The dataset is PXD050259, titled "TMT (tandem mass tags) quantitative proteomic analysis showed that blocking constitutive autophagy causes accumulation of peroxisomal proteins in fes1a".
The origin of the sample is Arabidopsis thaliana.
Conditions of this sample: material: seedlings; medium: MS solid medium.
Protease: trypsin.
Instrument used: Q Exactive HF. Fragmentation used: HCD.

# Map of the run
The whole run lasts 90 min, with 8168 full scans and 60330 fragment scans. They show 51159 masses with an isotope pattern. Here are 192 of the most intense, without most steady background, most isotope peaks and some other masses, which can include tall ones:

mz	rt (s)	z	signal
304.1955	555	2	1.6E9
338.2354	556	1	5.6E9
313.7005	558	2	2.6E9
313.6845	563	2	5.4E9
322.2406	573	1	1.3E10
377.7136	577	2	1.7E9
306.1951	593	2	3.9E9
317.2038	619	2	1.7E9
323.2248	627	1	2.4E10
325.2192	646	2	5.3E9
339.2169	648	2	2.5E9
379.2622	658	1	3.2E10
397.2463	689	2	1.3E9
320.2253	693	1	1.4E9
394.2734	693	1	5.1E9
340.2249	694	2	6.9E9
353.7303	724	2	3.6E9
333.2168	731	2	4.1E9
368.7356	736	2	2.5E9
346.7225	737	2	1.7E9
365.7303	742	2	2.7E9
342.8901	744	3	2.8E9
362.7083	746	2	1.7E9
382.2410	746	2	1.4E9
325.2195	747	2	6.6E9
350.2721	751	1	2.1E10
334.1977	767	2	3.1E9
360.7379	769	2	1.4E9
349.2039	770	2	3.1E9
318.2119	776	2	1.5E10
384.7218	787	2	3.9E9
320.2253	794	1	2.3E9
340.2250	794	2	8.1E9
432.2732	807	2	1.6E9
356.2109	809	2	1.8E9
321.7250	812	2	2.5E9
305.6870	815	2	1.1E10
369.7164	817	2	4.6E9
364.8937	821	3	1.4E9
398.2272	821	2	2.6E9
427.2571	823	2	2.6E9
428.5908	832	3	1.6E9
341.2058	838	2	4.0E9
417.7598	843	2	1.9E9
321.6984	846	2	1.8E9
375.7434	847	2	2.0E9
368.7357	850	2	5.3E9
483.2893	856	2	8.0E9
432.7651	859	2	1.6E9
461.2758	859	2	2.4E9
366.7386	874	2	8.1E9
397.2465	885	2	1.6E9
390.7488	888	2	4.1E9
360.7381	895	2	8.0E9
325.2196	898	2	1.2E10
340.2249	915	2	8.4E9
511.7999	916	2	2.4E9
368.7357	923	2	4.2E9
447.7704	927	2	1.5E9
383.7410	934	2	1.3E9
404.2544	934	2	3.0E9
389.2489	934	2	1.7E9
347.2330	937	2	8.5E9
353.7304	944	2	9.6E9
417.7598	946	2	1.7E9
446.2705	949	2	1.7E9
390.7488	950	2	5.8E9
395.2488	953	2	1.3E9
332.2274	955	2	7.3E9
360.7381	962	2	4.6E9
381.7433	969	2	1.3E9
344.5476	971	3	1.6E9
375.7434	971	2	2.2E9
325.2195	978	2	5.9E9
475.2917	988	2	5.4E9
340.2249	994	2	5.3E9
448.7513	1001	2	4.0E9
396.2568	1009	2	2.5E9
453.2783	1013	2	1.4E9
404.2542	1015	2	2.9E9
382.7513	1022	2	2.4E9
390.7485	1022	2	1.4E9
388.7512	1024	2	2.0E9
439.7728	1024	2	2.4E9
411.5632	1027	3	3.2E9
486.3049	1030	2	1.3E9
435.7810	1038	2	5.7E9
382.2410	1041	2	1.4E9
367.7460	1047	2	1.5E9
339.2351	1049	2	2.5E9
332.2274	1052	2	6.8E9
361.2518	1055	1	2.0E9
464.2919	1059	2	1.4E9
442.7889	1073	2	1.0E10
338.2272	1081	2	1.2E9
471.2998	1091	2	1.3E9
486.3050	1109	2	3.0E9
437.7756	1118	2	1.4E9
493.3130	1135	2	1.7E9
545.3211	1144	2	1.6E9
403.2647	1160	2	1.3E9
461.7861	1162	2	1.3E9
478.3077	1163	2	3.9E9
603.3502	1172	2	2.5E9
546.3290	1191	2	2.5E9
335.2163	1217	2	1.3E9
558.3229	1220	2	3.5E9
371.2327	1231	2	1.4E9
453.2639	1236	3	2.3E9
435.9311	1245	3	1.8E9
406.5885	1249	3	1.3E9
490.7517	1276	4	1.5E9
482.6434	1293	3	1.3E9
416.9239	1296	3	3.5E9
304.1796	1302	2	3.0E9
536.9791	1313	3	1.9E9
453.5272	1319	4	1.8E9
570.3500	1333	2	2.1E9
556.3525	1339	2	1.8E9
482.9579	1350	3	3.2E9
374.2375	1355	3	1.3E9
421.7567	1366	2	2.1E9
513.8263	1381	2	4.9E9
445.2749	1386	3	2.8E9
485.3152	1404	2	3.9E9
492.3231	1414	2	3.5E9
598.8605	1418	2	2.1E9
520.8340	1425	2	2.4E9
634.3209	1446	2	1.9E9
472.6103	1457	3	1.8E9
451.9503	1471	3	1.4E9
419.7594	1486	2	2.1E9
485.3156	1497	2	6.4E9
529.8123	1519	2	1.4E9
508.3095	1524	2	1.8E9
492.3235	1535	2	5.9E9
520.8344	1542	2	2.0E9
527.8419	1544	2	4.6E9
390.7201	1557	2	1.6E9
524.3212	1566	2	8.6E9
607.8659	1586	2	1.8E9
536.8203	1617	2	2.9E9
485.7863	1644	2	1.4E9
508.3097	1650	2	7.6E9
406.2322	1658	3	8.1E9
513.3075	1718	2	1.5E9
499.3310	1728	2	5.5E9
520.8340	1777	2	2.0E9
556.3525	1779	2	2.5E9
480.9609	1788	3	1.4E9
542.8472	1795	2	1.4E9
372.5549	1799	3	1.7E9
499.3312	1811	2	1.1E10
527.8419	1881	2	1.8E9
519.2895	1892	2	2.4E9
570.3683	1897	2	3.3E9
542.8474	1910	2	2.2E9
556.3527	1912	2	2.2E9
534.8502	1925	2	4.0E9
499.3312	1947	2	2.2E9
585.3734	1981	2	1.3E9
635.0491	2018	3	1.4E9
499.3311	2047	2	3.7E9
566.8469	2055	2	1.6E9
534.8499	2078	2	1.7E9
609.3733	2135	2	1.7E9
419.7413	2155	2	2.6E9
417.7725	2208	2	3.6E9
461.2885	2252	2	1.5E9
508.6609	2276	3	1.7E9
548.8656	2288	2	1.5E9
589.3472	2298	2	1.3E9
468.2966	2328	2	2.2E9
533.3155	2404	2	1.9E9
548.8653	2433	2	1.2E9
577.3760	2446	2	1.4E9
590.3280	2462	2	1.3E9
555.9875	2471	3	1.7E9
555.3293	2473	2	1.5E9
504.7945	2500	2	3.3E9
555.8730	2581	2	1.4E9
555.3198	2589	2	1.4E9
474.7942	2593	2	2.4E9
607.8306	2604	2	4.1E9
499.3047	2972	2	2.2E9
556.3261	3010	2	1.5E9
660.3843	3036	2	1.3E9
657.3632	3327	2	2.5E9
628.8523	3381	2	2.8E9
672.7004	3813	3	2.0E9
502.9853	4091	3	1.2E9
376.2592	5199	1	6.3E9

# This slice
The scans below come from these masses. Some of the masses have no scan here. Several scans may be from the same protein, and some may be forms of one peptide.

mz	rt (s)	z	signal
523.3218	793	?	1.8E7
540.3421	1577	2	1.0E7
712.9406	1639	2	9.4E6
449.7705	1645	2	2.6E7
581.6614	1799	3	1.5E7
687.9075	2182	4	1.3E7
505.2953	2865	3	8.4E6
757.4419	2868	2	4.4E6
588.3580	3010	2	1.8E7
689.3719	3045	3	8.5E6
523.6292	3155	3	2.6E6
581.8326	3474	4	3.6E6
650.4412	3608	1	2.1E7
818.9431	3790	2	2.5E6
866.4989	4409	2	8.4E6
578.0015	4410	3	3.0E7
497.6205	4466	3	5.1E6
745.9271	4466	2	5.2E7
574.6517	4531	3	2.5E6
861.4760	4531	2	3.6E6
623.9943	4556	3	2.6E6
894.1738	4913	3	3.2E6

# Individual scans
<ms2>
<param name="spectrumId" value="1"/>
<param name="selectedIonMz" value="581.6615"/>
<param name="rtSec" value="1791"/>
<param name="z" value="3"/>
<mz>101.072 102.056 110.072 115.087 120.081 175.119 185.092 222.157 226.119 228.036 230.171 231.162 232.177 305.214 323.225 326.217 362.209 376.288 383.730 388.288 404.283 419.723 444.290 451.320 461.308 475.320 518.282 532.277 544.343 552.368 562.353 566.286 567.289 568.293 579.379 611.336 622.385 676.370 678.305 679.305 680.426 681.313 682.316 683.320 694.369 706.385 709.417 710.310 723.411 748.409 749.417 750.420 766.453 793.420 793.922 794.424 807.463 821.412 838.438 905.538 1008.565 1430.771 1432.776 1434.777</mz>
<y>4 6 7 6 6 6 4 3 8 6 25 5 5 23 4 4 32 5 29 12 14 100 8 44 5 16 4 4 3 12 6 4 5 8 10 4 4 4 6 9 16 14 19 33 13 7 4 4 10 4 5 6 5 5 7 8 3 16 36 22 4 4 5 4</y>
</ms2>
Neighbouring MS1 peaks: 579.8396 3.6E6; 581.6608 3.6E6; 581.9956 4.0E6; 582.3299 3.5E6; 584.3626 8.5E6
Sequence: (tmtpro)-RFDDPQTQK(tmtpro)
Probability: 0.99
Fragment annotation: y1 +K(tmtpro) 451.32; y2 +Q 579.38; y3 +T 680.43; y5 +PQ 905.54; b1(2+) +(tmtpro)-R 231.16; b3 +FD 723.41; b3(2+) 362.21; b4 +D 838.44; b4(2+) 419.72; b6(2+) +PQ 532.28; y2-17 562.35; b3-17 706.39; b4-17 821.41; internal PQ 226.12; Imm-Q 101.07; Imm-F 120.08; whole tag 305.21

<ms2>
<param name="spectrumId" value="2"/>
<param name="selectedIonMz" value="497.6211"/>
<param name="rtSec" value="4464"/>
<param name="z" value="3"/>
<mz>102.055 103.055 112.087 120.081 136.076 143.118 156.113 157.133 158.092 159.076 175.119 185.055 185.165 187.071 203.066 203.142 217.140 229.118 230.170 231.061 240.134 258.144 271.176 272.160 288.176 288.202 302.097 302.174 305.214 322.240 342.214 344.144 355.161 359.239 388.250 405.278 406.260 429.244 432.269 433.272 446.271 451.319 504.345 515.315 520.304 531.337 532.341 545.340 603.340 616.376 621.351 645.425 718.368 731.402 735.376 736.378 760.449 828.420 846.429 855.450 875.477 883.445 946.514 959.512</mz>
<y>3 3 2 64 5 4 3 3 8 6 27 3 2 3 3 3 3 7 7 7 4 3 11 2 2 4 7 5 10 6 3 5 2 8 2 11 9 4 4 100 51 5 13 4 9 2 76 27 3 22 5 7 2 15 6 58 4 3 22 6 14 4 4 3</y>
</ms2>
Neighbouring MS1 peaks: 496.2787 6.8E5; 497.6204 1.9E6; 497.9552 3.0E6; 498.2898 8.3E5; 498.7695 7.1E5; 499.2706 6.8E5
Sequence: (tmtpro)-QVLDDAVSALR
Probability: 0.99
Fragment annotation: y1 +R 175.12; y2 +L 288.20; y3 +A 359.24; y4 +S 446.27; y5 +V 545.34; y6 +A 616.38; y7 +D 731.40; y8 +D 846.43; y9 +L 959.51; b1 +(tmtpro)-Q 433.27; b2 +V 532.34; b3 +L 645.43; b4 +D 760.45; b5 +D 875.48; b6 +A 946.51; y1-17 158.09; y2-17 271.18; y3-17 342.21; y4-17 429.24; y8-18 828.42; b2-17 515.32; a1 405.28; a2 504.35; internal SA 159.08; internal DA 187.07; internal DD-28 203.07; internal LD 229.12; internal DD 231.06; internal AVS-18 240.13; internal AVS 258.14; internal SAL 272.16; internal DDA 302.10; internal LDD 344.14; Imm-R-17 112.09; whole tag 305.21

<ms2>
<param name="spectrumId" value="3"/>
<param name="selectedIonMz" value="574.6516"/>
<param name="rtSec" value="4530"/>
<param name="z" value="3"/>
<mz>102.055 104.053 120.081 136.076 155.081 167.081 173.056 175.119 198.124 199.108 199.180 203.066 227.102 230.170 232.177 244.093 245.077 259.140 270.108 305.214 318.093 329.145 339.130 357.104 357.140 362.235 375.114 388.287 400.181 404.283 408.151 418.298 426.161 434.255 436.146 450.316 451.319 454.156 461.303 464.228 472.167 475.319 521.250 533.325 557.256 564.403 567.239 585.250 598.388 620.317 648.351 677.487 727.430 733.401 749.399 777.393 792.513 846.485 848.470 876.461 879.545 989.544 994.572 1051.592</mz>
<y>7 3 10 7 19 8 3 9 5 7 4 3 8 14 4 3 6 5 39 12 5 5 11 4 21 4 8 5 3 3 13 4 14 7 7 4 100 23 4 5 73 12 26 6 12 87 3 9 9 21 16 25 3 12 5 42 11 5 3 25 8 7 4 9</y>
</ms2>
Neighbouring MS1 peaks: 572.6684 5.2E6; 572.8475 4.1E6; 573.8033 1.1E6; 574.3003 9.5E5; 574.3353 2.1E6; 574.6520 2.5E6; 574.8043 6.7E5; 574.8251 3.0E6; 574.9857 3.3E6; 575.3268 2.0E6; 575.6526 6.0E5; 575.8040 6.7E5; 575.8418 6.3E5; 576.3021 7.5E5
Sequence: (tmtpro)-EVDEVLLVGGMTR
Probability: 0.99
Fragment annotation: y1 +R 175.12; y4 +GMT 464.23; y5 +G 521.25; y6 +V 620.32; y7 +L 733.40; y8 +L 846.49; b1 +(tmtpro)-E 434.26; b2 +V 533.33; b3 +D 648.35; b4 +E 777.39; b5 +V 876.46; b6 +L 989.54; y2-17 259.14; a4 749.40; a5 848.47; Imm-E 102.06; Imm-M 104.05; whole tag 305.21

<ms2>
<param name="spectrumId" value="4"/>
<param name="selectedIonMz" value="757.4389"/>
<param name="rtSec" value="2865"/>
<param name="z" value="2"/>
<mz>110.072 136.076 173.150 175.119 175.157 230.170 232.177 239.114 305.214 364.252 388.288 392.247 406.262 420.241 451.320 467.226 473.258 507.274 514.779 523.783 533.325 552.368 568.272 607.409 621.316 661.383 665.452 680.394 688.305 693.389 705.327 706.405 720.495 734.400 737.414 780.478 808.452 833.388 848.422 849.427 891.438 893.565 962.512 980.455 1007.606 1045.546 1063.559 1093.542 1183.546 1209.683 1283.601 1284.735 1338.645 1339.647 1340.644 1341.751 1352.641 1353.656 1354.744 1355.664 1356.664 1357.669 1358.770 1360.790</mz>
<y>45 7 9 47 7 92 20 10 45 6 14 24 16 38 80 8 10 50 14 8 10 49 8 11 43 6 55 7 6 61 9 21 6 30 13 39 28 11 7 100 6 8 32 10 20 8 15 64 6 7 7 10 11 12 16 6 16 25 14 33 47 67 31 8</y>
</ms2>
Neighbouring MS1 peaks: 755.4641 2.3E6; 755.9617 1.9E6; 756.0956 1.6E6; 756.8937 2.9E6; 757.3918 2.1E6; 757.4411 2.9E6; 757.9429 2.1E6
Sequence: (tmtpro)-SDNIDLTK(tmtpro)
Probability: 0.99
Fragment annotation: y1 +K(tmtpro) 451.32; y2 +T 552.37; y3 +L 665.45; y4 +D 780.48; y5 +I 893.57; y6 +N 1007.61; b1 +(tmtpro)-S 392.25; b2 +D 507.27; b3 +N 621.32; b4 +I 734.40; b5 +D 849.43; b6 +L 962.51; b7 +T 1063.56; b7-18 1045.55; a1 364.25; a4 706.41; whole tag 305.21
Apparently also in the isolation window: (tmtpro)-DLFGAHTYER (2+), giving y1 175.12; y3 467.23; b2 533.33; y4 568.27; b3 680.39; y5 705.33; b4 737.41; b5 808.45; y7 833.39; y8 980.46; y9 1093.54

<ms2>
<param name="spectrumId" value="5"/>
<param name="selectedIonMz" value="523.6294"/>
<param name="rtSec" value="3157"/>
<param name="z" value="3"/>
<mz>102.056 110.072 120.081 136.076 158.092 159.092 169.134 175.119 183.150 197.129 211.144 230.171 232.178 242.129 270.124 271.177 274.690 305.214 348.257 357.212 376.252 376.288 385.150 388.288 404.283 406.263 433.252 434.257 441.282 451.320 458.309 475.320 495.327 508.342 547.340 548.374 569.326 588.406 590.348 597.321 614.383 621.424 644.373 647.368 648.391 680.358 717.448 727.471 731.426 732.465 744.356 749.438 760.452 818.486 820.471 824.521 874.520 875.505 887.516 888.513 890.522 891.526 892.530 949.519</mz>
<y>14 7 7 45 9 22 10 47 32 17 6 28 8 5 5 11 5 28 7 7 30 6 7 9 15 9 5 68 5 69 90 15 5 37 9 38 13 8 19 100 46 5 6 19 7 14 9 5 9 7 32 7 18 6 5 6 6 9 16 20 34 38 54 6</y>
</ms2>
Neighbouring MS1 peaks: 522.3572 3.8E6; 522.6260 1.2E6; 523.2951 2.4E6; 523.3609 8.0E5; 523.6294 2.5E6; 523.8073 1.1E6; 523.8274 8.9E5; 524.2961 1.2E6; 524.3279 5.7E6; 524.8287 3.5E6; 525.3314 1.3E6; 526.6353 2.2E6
Sequence: (tmtpro)-EYM(ox)PLYK(tmtpro) via the M+1 peak
Probability: 0.99
Fragment annotation: y1 +K(tmtpro) 451.32; y2 +Y 614.38; y3 +L 727.47; y4 +P 824.52; b1 +(tmtpro)-E 434.26; b2 +Y 597.32; b3 +M(ox) 744.36; b3-64 680.36; a1 406.26; a2 569.33; Imm-E 102.06; Imm-Y 136.08; whole tag 305.21

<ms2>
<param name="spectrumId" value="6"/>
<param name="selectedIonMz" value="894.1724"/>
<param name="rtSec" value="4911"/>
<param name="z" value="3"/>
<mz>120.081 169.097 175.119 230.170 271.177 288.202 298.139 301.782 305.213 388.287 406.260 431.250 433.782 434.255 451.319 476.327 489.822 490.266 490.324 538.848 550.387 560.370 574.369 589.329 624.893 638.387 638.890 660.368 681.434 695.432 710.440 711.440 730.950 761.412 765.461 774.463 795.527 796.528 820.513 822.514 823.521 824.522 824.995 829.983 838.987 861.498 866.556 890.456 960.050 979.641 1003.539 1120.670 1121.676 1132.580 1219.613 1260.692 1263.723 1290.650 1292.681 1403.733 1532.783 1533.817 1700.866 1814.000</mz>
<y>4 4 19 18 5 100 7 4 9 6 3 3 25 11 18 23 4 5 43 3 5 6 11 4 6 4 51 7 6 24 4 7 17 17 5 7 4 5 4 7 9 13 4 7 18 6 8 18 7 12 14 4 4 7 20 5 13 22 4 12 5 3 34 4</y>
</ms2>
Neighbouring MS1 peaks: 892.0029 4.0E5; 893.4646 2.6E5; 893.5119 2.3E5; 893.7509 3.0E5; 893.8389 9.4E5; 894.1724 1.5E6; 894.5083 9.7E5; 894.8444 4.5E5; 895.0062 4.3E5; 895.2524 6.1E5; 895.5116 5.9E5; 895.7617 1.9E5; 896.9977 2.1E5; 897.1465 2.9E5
Sequence: (tmtpro)-EK(tmtpro)IPAEIASEIETAVSDLR via the M+1 peak
Probability: 0.99
Fragment annotation: y1 +R 175.12; y2 +L 288.20; y4 +SD 490.27; y5 +V 589.33; y6 +A 660.37; y7 +T 761.41; y8 +E 890.46; y9 +I 1003.54; y10 +E 1132.58; y11 +S 1219.61; y12 +A 1290.65; y13 +I 1403.73; y14 +E 1532.78; y16 +PA 1700.87; b1 +(tmtpro)-E 434.26; b2 +K(tmtpro) 866.56; b2(2+) 433.78; b3 +I 979.64; b3(2+) 490.32; b4(2+) +P 538.85; b5(2+) +A 574.37; b6(2+) +E 638.89; b7(2+) +I 695.43; b8(2+) +A 730.95; b9(2+) +S 774.46; b10(2+) +E 838.99; b12(2+) +IE 960.05; y2-17 271.18; b9-18(2+) 765.46; b10-18(2+) 829.98; a1 406.26; internal PA 169.10; internal PAE 298.14; whole tag 305.21

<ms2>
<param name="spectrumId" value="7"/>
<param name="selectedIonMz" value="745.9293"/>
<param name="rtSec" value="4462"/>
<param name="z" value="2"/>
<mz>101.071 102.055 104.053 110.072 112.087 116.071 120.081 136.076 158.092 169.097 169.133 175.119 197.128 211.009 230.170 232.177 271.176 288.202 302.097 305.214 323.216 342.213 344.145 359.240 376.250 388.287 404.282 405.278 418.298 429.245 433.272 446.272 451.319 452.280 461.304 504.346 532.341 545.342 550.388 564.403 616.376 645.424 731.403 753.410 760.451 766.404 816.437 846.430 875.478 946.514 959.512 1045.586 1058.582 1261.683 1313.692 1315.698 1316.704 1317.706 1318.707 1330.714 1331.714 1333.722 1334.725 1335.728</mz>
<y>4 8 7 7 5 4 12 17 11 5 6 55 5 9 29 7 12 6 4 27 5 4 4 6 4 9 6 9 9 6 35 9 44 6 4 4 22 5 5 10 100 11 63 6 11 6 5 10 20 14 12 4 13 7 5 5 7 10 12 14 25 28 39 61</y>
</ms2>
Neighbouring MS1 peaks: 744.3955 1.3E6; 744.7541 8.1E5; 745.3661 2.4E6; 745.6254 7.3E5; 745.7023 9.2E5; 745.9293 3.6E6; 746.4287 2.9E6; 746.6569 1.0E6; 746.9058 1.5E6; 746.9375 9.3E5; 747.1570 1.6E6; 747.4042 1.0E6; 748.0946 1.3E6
The same neutral mass as scan 2, at another charge and at about the same time. Recurring here: scan 2's y2, y3, y4, y5, y6, y7, y8 and y9.
Sequence: (tmtpro)-QVLDDAVSALR
Probability: 0.99
Fragment annotation: y1 +R 175.12; y2 +L 288.20; y3 +A 359.24; y4 +S 446.27; y5 +V 545.34; y6 +A 616.38; y7 +D 731.40; y8 +D 846.43; y9 +L 959.51; y10 +V 1058.58; b1 +(tmtpro)-Q 433.27; b2 +V 532.34; b3 +L 645.42; b4 +D 760.45; b5 +D 875.48; b6 +A 946.51; b7 +V 1045.59; y1-17 158.09; y2-17 271.18; y3-17 342.21; y4-17 429.25; a1 405.28; a2 504.35; internal DDA 302.10; internal LDD 344.15; Imm-Q 101.07; Imm-R-17 112.09; whole tag 305.21

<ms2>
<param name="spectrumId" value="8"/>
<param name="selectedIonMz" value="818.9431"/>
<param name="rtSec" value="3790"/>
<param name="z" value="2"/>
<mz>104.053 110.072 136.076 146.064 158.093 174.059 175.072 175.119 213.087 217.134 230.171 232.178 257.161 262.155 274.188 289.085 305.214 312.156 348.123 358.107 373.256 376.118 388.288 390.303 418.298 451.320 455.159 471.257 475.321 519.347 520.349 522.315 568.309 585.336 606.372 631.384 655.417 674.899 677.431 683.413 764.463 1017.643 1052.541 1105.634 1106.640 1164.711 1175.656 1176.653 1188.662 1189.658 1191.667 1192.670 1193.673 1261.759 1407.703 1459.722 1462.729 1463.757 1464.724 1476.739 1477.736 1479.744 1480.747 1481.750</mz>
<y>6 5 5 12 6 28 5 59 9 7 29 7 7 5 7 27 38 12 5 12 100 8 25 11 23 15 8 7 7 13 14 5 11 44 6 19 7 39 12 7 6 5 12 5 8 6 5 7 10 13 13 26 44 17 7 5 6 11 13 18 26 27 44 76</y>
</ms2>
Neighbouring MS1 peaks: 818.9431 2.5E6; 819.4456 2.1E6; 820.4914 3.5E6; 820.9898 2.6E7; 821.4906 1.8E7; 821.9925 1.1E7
Sequence: (ac)-MDSPFK(tmtpro)PDVVR
Probability: 0.90
Fragment annotation: y1 +R 175.12; y2 +V 274.19; y3 +V 373.26; y5 +PD 585.34; y6 +K(tmtpro) 1017.64; y7 +F 1164.71; y8 +P 1261.76; y8(2+) 631.38; y9(2+) +S 674.90; b1 +(ac)-M 174.06; b2 +D 289.09; b3 +S 376.12; b6 +PFK(tmtpro) 1052.54; y1-17 158.09; y2-17 257.16; y4-17 471.26; y5-17 568.31; b3-18 358.11; b4-18 455.16; a1 146.06; a3 348.12; internal PD 213.09; internal PDV 312.16; internal PFK(tmtpro) 677.43; internal SPFK(tmtpro) 764.46; Imm-M 104.05; whole tag 305.21

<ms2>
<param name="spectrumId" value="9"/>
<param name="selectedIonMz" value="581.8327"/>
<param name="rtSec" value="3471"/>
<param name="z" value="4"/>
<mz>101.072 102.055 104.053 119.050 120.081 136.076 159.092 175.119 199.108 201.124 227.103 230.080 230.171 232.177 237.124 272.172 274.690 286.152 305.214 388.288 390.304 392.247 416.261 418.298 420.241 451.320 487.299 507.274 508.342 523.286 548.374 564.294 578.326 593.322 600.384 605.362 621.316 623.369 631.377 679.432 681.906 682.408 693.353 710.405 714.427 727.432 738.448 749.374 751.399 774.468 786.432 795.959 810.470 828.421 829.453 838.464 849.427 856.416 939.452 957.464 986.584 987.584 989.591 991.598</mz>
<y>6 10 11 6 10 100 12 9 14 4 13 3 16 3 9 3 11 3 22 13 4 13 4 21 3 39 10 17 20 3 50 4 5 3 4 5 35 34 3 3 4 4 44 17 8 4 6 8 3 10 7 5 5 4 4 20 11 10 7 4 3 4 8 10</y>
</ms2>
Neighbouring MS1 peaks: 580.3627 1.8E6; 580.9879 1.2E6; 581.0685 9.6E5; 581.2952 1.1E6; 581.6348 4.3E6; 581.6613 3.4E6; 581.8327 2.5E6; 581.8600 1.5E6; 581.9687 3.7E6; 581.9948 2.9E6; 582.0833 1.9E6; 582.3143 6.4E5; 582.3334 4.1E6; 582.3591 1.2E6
Compared with scan 4, this peptide measures about 810.44 Da heavier. Recurring here: that scan's b1, b2, b3 and b5.
Sequence: (tmtpro)-SDNIDLTK(tmtpro)DNLALQR
Probability: 0.99
Fragment annotation: y1 +R 175.12; y3 +LQ 416.26; y4 +A 487.30; y5 +L 600.38; y6 +N 714.43; y7 +D 829.45; y8(2+) +K(tmtpro) 631.38; y9(2+) +T 681.91; y10(2+) +L 738.45; y11(2+) +D 795.96; b1 +(tmtpro)-S 392.25; b2 +D 507.27; b3 +N 621.32; b5 +ID 849.43; y2-17 286.15; a3 593.32; Imm-Q 101.07; whole tag 305.21; y9(2+) isotope 682.41

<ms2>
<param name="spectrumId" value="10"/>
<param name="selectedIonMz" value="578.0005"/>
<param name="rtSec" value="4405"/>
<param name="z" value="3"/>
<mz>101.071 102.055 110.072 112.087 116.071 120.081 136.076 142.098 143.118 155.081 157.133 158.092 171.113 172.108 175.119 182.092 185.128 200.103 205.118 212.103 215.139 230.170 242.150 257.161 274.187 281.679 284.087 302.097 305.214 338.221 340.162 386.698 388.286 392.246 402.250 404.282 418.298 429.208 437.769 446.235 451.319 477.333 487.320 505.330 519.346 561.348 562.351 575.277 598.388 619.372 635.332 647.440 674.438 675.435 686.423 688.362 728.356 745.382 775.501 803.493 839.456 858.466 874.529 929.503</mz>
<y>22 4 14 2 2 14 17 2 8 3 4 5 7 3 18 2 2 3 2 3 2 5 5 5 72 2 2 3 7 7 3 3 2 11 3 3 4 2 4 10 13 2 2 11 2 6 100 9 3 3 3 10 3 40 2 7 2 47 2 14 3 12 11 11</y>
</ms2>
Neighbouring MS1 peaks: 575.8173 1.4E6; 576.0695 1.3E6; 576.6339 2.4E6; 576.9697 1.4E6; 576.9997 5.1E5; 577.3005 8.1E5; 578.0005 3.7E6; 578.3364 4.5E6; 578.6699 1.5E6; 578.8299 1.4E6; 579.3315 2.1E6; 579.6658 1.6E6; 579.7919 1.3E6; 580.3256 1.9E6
Sequence: (tmtpro)-SLGIQAIGLEGDVR
Probability: 0.99
Fragment annotation: y1 +R 175.12; y2 +V 274.19; y4 +GD 446.24; y5 +E 575.28; y6 +L 688.36; y7 +G 745.38; y8 +I 858.47; y9 +A 929.50; b1 +(tmtpro)-S 392.25; b2 +L 505.33; b3 +G 562.35; b4 +I 675.44; b5 +Q 803.49; b6 +A 874.53; y1-17 158.09; y2-17 257.16; y4-17 429.21; y7-17 728.36; b2-18 487.32; a2 477.33; a4 647.44; a5 775.50; internal LG-28 143.12; internal AI-28 157.13; internal LG 171.11; internal QA-28 172.11; internal AI 185.13; internal QA 200.10; internal IQ 242.15; internal EGD-18 284.09; internal EGD 302.10; Imm-Q 101.07; Imm-E 102.06; Imm-R-17 112.09; whole tag 305.21

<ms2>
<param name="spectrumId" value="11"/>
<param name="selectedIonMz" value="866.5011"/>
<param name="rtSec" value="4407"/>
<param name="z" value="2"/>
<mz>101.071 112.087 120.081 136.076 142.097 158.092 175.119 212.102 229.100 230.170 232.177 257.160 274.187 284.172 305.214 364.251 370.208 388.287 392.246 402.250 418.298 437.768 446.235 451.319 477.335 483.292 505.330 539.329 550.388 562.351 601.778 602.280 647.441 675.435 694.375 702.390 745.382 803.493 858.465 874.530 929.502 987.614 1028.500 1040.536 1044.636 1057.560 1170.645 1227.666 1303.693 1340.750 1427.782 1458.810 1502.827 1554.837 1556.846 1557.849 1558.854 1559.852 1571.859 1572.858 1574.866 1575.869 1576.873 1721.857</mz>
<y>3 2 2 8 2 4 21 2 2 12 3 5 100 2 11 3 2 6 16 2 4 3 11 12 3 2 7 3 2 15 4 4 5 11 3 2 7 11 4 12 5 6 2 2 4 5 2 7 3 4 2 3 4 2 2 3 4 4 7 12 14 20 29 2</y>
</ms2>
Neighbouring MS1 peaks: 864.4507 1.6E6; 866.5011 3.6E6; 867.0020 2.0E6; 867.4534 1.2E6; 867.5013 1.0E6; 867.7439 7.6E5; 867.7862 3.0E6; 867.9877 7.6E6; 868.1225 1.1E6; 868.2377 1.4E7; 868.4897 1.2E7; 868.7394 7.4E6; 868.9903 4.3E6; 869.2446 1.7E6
Same neutral mass as scan 10, at another charge and at about the same time. The peaks in common include that scan's b5, b6, y1, y2, y4, y7, y8 and y9.
Sequence: (tmtpro)-SLGIQAIGLEGDVR
Probability: 0.99
Fragment annotation: y1 +R 175.12; y2 +V 274.19; y4 +GD 446.24; y7 +GLE 745.38; y8 +I 858.47; y9 +A 929.50; y10 +Q 1057.56; y11 +I 1170.65; y12 +G 1227.67; y13 +L 1340.75; b1 +(tmtpro)-S 392.25; b2 +L 505.33; b3 +G 562.35; b4 +I 675.44; b5 +Q 803.49; b6 +A 874.53; b7 +I 987.61; b8 +G 1044.64; b12 1458.81; y1-17 158.09; y2-17 257.16; y10-17 1040.54; a1 364.25; a2 477.34; a4 647.44; internal GIQA 370.21; Imm-Q 101.07; Imm-R-17 112.09; whole tag 305.21

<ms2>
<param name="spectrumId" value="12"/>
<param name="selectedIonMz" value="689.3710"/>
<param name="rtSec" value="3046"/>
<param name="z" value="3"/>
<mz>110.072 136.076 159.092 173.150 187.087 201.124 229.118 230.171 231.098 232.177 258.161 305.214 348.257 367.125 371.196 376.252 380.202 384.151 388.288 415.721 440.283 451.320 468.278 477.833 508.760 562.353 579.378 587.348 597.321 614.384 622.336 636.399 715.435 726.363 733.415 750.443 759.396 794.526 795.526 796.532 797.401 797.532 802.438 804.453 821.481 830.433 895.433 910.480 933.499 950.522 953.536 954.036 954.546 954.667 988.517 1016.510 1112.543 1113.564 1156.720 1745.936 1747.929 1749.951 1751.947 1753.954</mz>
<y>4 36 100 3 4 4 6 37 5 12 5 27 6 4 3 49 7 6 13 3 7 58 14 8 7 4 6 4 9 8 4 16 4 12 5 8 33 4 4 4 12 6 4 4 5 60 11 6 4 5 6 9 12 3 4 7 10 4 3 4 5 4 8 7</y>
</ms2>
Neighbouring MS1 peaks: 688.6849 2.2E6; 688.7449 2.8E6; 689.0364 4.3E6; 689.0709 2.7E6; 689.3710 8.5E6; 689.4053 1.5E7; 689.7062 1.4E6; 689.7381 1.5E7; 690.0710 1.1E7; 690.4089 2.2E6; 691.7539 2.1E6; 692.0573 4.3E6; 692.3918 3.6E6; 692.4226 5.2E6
Sequence: (tmtpro)-APNGDAWVEANGQK(tmtpro) via the M+1 peak
Probability: 0.99
Fragment annotation: y1 +K(tmtpro) 451.32; y2 +Q 579.38; y3 +G 636.40; y4 +N 750.44; y5 +A 821.48; y6 +E 950.52; b1 +(tmtpro)-A 376.25; b3 +PN 587.35; b5 +GD 759.40; b6 +A 830.43; b7 +W 1016.51; y2-17 562.35; y4-17 733.42; y5-17 804.45; y6-17 933.50; a1 348.26; a6 802.44; a7 988.52; internal VE-28 201.12; internal VE 229.12; internal PNGD 384.15; Imm-W 159.09; whole tag 305.21

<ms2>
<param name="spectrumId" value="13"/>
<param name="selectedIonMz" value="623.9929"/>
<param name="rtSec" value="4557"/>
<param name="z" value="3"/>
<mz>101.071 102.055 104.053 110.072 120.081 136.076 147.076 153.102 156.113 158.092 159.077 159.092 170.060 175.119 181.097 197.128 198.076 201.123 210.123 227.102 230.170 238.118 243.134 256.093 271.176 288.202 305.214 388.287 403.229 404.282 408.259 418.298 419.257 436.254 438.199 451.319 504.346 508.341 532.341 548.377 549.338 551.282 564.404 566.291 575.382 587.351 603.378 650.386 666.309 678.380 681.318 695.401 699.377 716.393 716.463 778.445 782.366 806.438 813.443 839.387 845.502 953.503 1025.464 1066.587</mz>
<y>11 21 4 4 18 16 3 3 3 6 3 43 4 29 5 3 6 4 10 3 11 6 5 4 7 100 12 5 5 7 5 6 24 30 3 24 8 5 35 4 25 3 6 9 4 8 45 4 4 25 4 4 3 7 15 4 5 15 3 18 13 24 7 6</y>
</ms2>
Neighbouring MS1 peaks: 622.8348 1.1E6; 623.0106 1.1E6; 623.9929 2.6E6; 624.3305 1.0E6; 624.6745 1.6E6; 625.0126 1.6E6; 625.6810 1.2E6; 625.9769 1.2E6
Sequence: (tmtpro)-NLALEWGTDYDIR
Probability: 0.99
Fragment annotation: y1 +R 175.12; y2 +I 288.20; y3 +D 403.23; y4 +Y 566.29; y5 +D 681.32; y6 +T 782.37; y7 +G 839.39; y8 +W 1025.46; b1 +(tmtpro)-N 419.26; b2 +L 532.34; b3 +A 603.38; b4 +L 716.46; b5 +E 845.50; y1-17 158.09; y2-17 271.18; a2 504.35; a3 575.38; internal GT 159.08; internal LE 243.13; Imm-E 102.06; Imm-Y 136.08; Imm-W 159.09; whole tag 305.21

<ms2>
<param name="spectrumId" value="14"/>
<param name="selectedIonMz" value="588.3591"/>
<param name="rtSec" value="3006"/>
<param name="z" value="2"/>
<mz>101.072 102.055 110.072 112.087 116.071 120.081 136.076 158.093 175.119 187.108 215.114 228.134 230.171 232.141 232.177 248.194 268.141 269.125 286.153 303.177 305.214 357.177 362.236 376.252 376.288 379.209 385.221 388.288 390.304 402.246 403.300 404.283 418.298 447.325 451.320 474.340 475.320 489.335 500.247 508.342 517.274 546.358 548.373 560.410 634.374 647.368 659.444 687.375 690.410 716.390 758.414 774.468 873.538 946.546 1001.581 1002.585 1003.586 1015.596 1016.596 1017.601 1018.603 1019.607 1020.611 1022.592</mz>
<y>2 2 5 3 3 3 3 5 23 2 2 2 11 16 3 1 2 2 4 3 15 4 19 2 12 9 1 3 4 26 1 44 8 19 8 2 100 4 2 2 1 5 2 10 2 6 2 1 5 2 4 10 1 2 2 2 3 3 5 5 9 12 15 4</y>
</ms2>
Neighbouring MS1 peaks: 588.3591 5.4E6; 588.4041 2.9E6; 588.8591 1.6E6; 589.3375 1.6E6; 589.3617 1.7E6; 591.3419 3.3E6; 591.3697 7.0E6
Sequence: (tmtpro)-IAGLDVQR
Probability: 0.99
Fragment annotation: y1 +R 175.12; y2 +Q 303.18; y3 +V 402.25; y4 +D 517.27; y6 +GL 687.38; y7 +A 758.41; b1 +(tmtpro)-I 418.30; b2 +A 489.34; b3 +G 546.36; b4 +L 659.44; b5 +D 774.47; b6 +V 873.54; y1-17 158.09; y2-17 286.15; y3-17 385.22; y4-17 500.25; a1 390.30; internal AGLD 357.18; Imm-Q 101.07; Imm-R-17 112.09; whole tag 305.21

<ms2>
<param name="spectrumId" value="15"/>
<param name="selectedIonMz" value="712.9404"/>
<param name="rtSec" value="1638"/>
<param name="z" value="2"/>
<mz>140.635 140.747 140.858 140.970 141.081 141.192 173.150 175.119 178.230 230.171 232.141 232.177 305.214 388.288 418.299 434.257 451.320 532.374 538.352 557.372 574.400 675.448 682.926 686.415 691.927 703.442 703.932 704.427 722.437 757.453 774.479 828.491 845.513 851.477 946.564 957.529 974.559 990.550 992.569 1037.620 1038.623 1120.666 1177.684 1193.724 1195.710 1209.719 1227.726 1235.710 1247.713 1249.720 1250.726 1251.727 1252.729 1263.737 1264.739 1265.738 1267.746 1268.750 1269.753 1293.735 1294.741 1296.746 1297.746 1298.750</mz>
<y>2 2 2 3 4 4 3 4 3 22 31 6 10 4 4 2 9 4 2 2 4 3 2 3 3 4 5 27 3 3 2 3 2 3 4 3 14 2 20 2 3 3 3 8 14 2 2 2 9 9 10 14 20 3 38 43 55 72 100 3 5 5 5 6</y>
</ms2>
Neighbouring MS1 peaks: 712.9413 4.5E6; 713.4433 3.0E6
Sequence: (tmtpro)-LREAAEK(tmtpro)
Probability: 0.90
Fragment annotation: y1 +K(tmtpro) 451.32; y4 +AAE 722.44; y5 +E 851.48; b1 +(tmtpro)-L 418.30; b2 +R 574.40; b3 +E 703.44; b4 +A 774.48; b5 +A 845.51; b6 +E 974.56; y6-17 990.55; b2-17 557.37; b3-17 686.42; b4-17 757.45; b5-17 828.49; b6-17 957.53; a3 675.45; a6 946.56; p-18(2+) 703.93; p-17(2+) 704.43; whole tag 305.21

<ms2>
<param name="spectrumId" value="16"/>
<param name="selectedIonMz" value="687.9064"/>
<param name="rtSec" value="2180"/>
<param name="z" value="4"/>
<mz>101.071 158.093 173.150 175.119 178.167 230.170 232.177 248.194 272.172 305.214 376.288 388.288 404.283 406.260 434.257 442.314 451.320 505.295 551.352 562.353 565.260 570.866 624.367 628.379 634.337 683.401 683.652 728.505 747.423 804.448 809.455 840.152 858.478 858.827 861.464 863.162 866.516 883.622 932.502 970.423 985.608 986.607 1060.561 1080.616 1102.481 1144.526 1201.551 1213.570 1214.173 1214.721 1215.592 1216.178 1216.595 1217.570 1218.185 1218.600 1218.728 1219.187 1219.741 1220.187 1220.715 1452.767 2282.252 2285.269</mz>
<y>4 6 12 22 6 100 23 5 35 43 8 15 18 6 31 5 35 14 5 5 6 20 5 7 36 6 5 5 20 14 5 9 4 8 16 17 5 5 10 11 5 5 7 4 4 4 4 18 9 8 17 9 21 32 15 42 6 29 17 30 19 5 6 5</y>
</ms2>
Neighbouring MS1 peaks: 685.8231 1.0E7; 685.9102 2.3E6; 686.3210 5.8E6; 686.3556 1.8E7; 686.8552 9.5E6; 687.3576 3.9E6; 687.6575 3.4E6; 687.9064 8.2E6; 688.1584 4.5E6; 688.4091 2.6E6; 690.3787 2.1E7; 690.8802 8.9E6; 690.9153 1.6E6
Sequence: (tmtpro)-EAELNAQK(tmtpro)DQEK(tmtpro)K(tmtpro) via the M+1 peak
Probability: 0.99
Fragment annotation: y1 +K(tmtpro) 451.32; y2 +K(tmtpro) 883.62; y2(2+) 442.31; y4(2+) +QE 570.87; y5(2+) +D 628.38; b1 +(tmtpro)-E 434.26; b2 +A 505.30; b3 +E 634.34; b4 +L 747.42; b5 +N 861.46; b6 +A 932.50; b7 +Q 1060.56; b9(2+) +K(tmtpro)D 804.45; y4-17(2+) 562.35; a1 406.26; p-17(4+) 683.40; Imm-Q 101.07; whole tag 305.21; p-17(4+) isotope 683.65

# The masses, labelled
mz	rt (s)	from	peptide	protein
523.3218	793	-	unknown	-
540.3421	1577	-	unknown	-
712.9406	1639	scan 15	(tmtpro)-LREAAEK(tmtpro)	HSP70-9 (or a close relative)
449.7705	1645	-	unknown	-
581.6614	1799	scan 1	(tmtpro)-RFDDPQTQK(tmtpro)	HSP70-9
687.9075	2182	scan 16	(tmtpro)-EAELNAQK(tmtpro)DQEK(tmtpro)K(tmtpro) via the M+1 peak	HSP70-9
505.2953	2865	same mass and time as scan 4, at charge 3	(tmtpro)-SDNIDLTK(tmtpro)	HSP70-9
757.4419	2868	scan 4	(tmtpro)-SDNIDLTK(tmtpro)	HSP70-9
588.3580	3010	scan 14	(tmtpro)-IAGLDVQR	HSP70-9
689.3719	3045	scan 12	(tmtpro)-APNGDAWVEANGQK(tmtpro) via the M+1 peak	HSP70-9
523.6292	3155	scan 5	(tmtpro)-EYM(ox)PLYK(tmtpro) via the M+1 peak	At3g12800
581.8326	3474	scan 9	(tmtpro)-SDNIDLTK(tmtpro)DNLALQR	HSP70-9
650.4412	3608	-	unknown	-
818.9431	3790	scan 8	(ac)-MDSPFK(tmtpro)PDVVR	At3g12800
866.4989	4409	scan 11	(tmtpro)-SLGIQAIGLEGDVR	At3g12800
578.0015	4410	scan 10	(tmtpro)-SLGIQAIGLEGDVR	At3g12800
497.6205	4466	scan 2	(tmtpro)-QVLDDAVSALR	At3g12800
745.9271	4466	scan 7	(tmtpro)-QVLDDAVSALR	At3g12800
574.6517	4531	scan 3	(tmtpro)-EVDEVLLVGGMTR	HSP70-9 (or a close relative)
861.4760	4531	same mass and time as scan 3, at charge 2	(tmtpro)-EVDEVLLVGGMTR	HSP70-9 (or a close relative)
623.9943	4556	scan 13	(tmtpro)-NLALEWGTDYDIR	At3g12800
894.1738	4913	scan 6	(tmtpro)-EK(tmtpro)IPAEIASEIETAVSDLR via the M+1 peak	HSP70-9

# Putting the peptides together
- Scans 1, 3, 4, 6, 9, 12, 14, 15 and 16: 9 peptides of Heat shock 70 kDa protein 9, mitochondrial (HSP70-9, Q8GUM2). These scans cover residues 126-134, 146-159, 210-217, 291-312, 377-389, 562-574 and 599-617 of its 682 residues. 2 of the peptides could also come from a close relative.
- Scans 2, 5, 7, 8, 10, 11 and 13: 5 peptides of Peroxisomal 2,4-dienoyl-CoA reductase [(3E)-enoyl-CoA-producing] (At3g12800, Q9LTV6). These scans cover residues 1-11, 47-71, 182-194 and 223-229 of its 298 residues.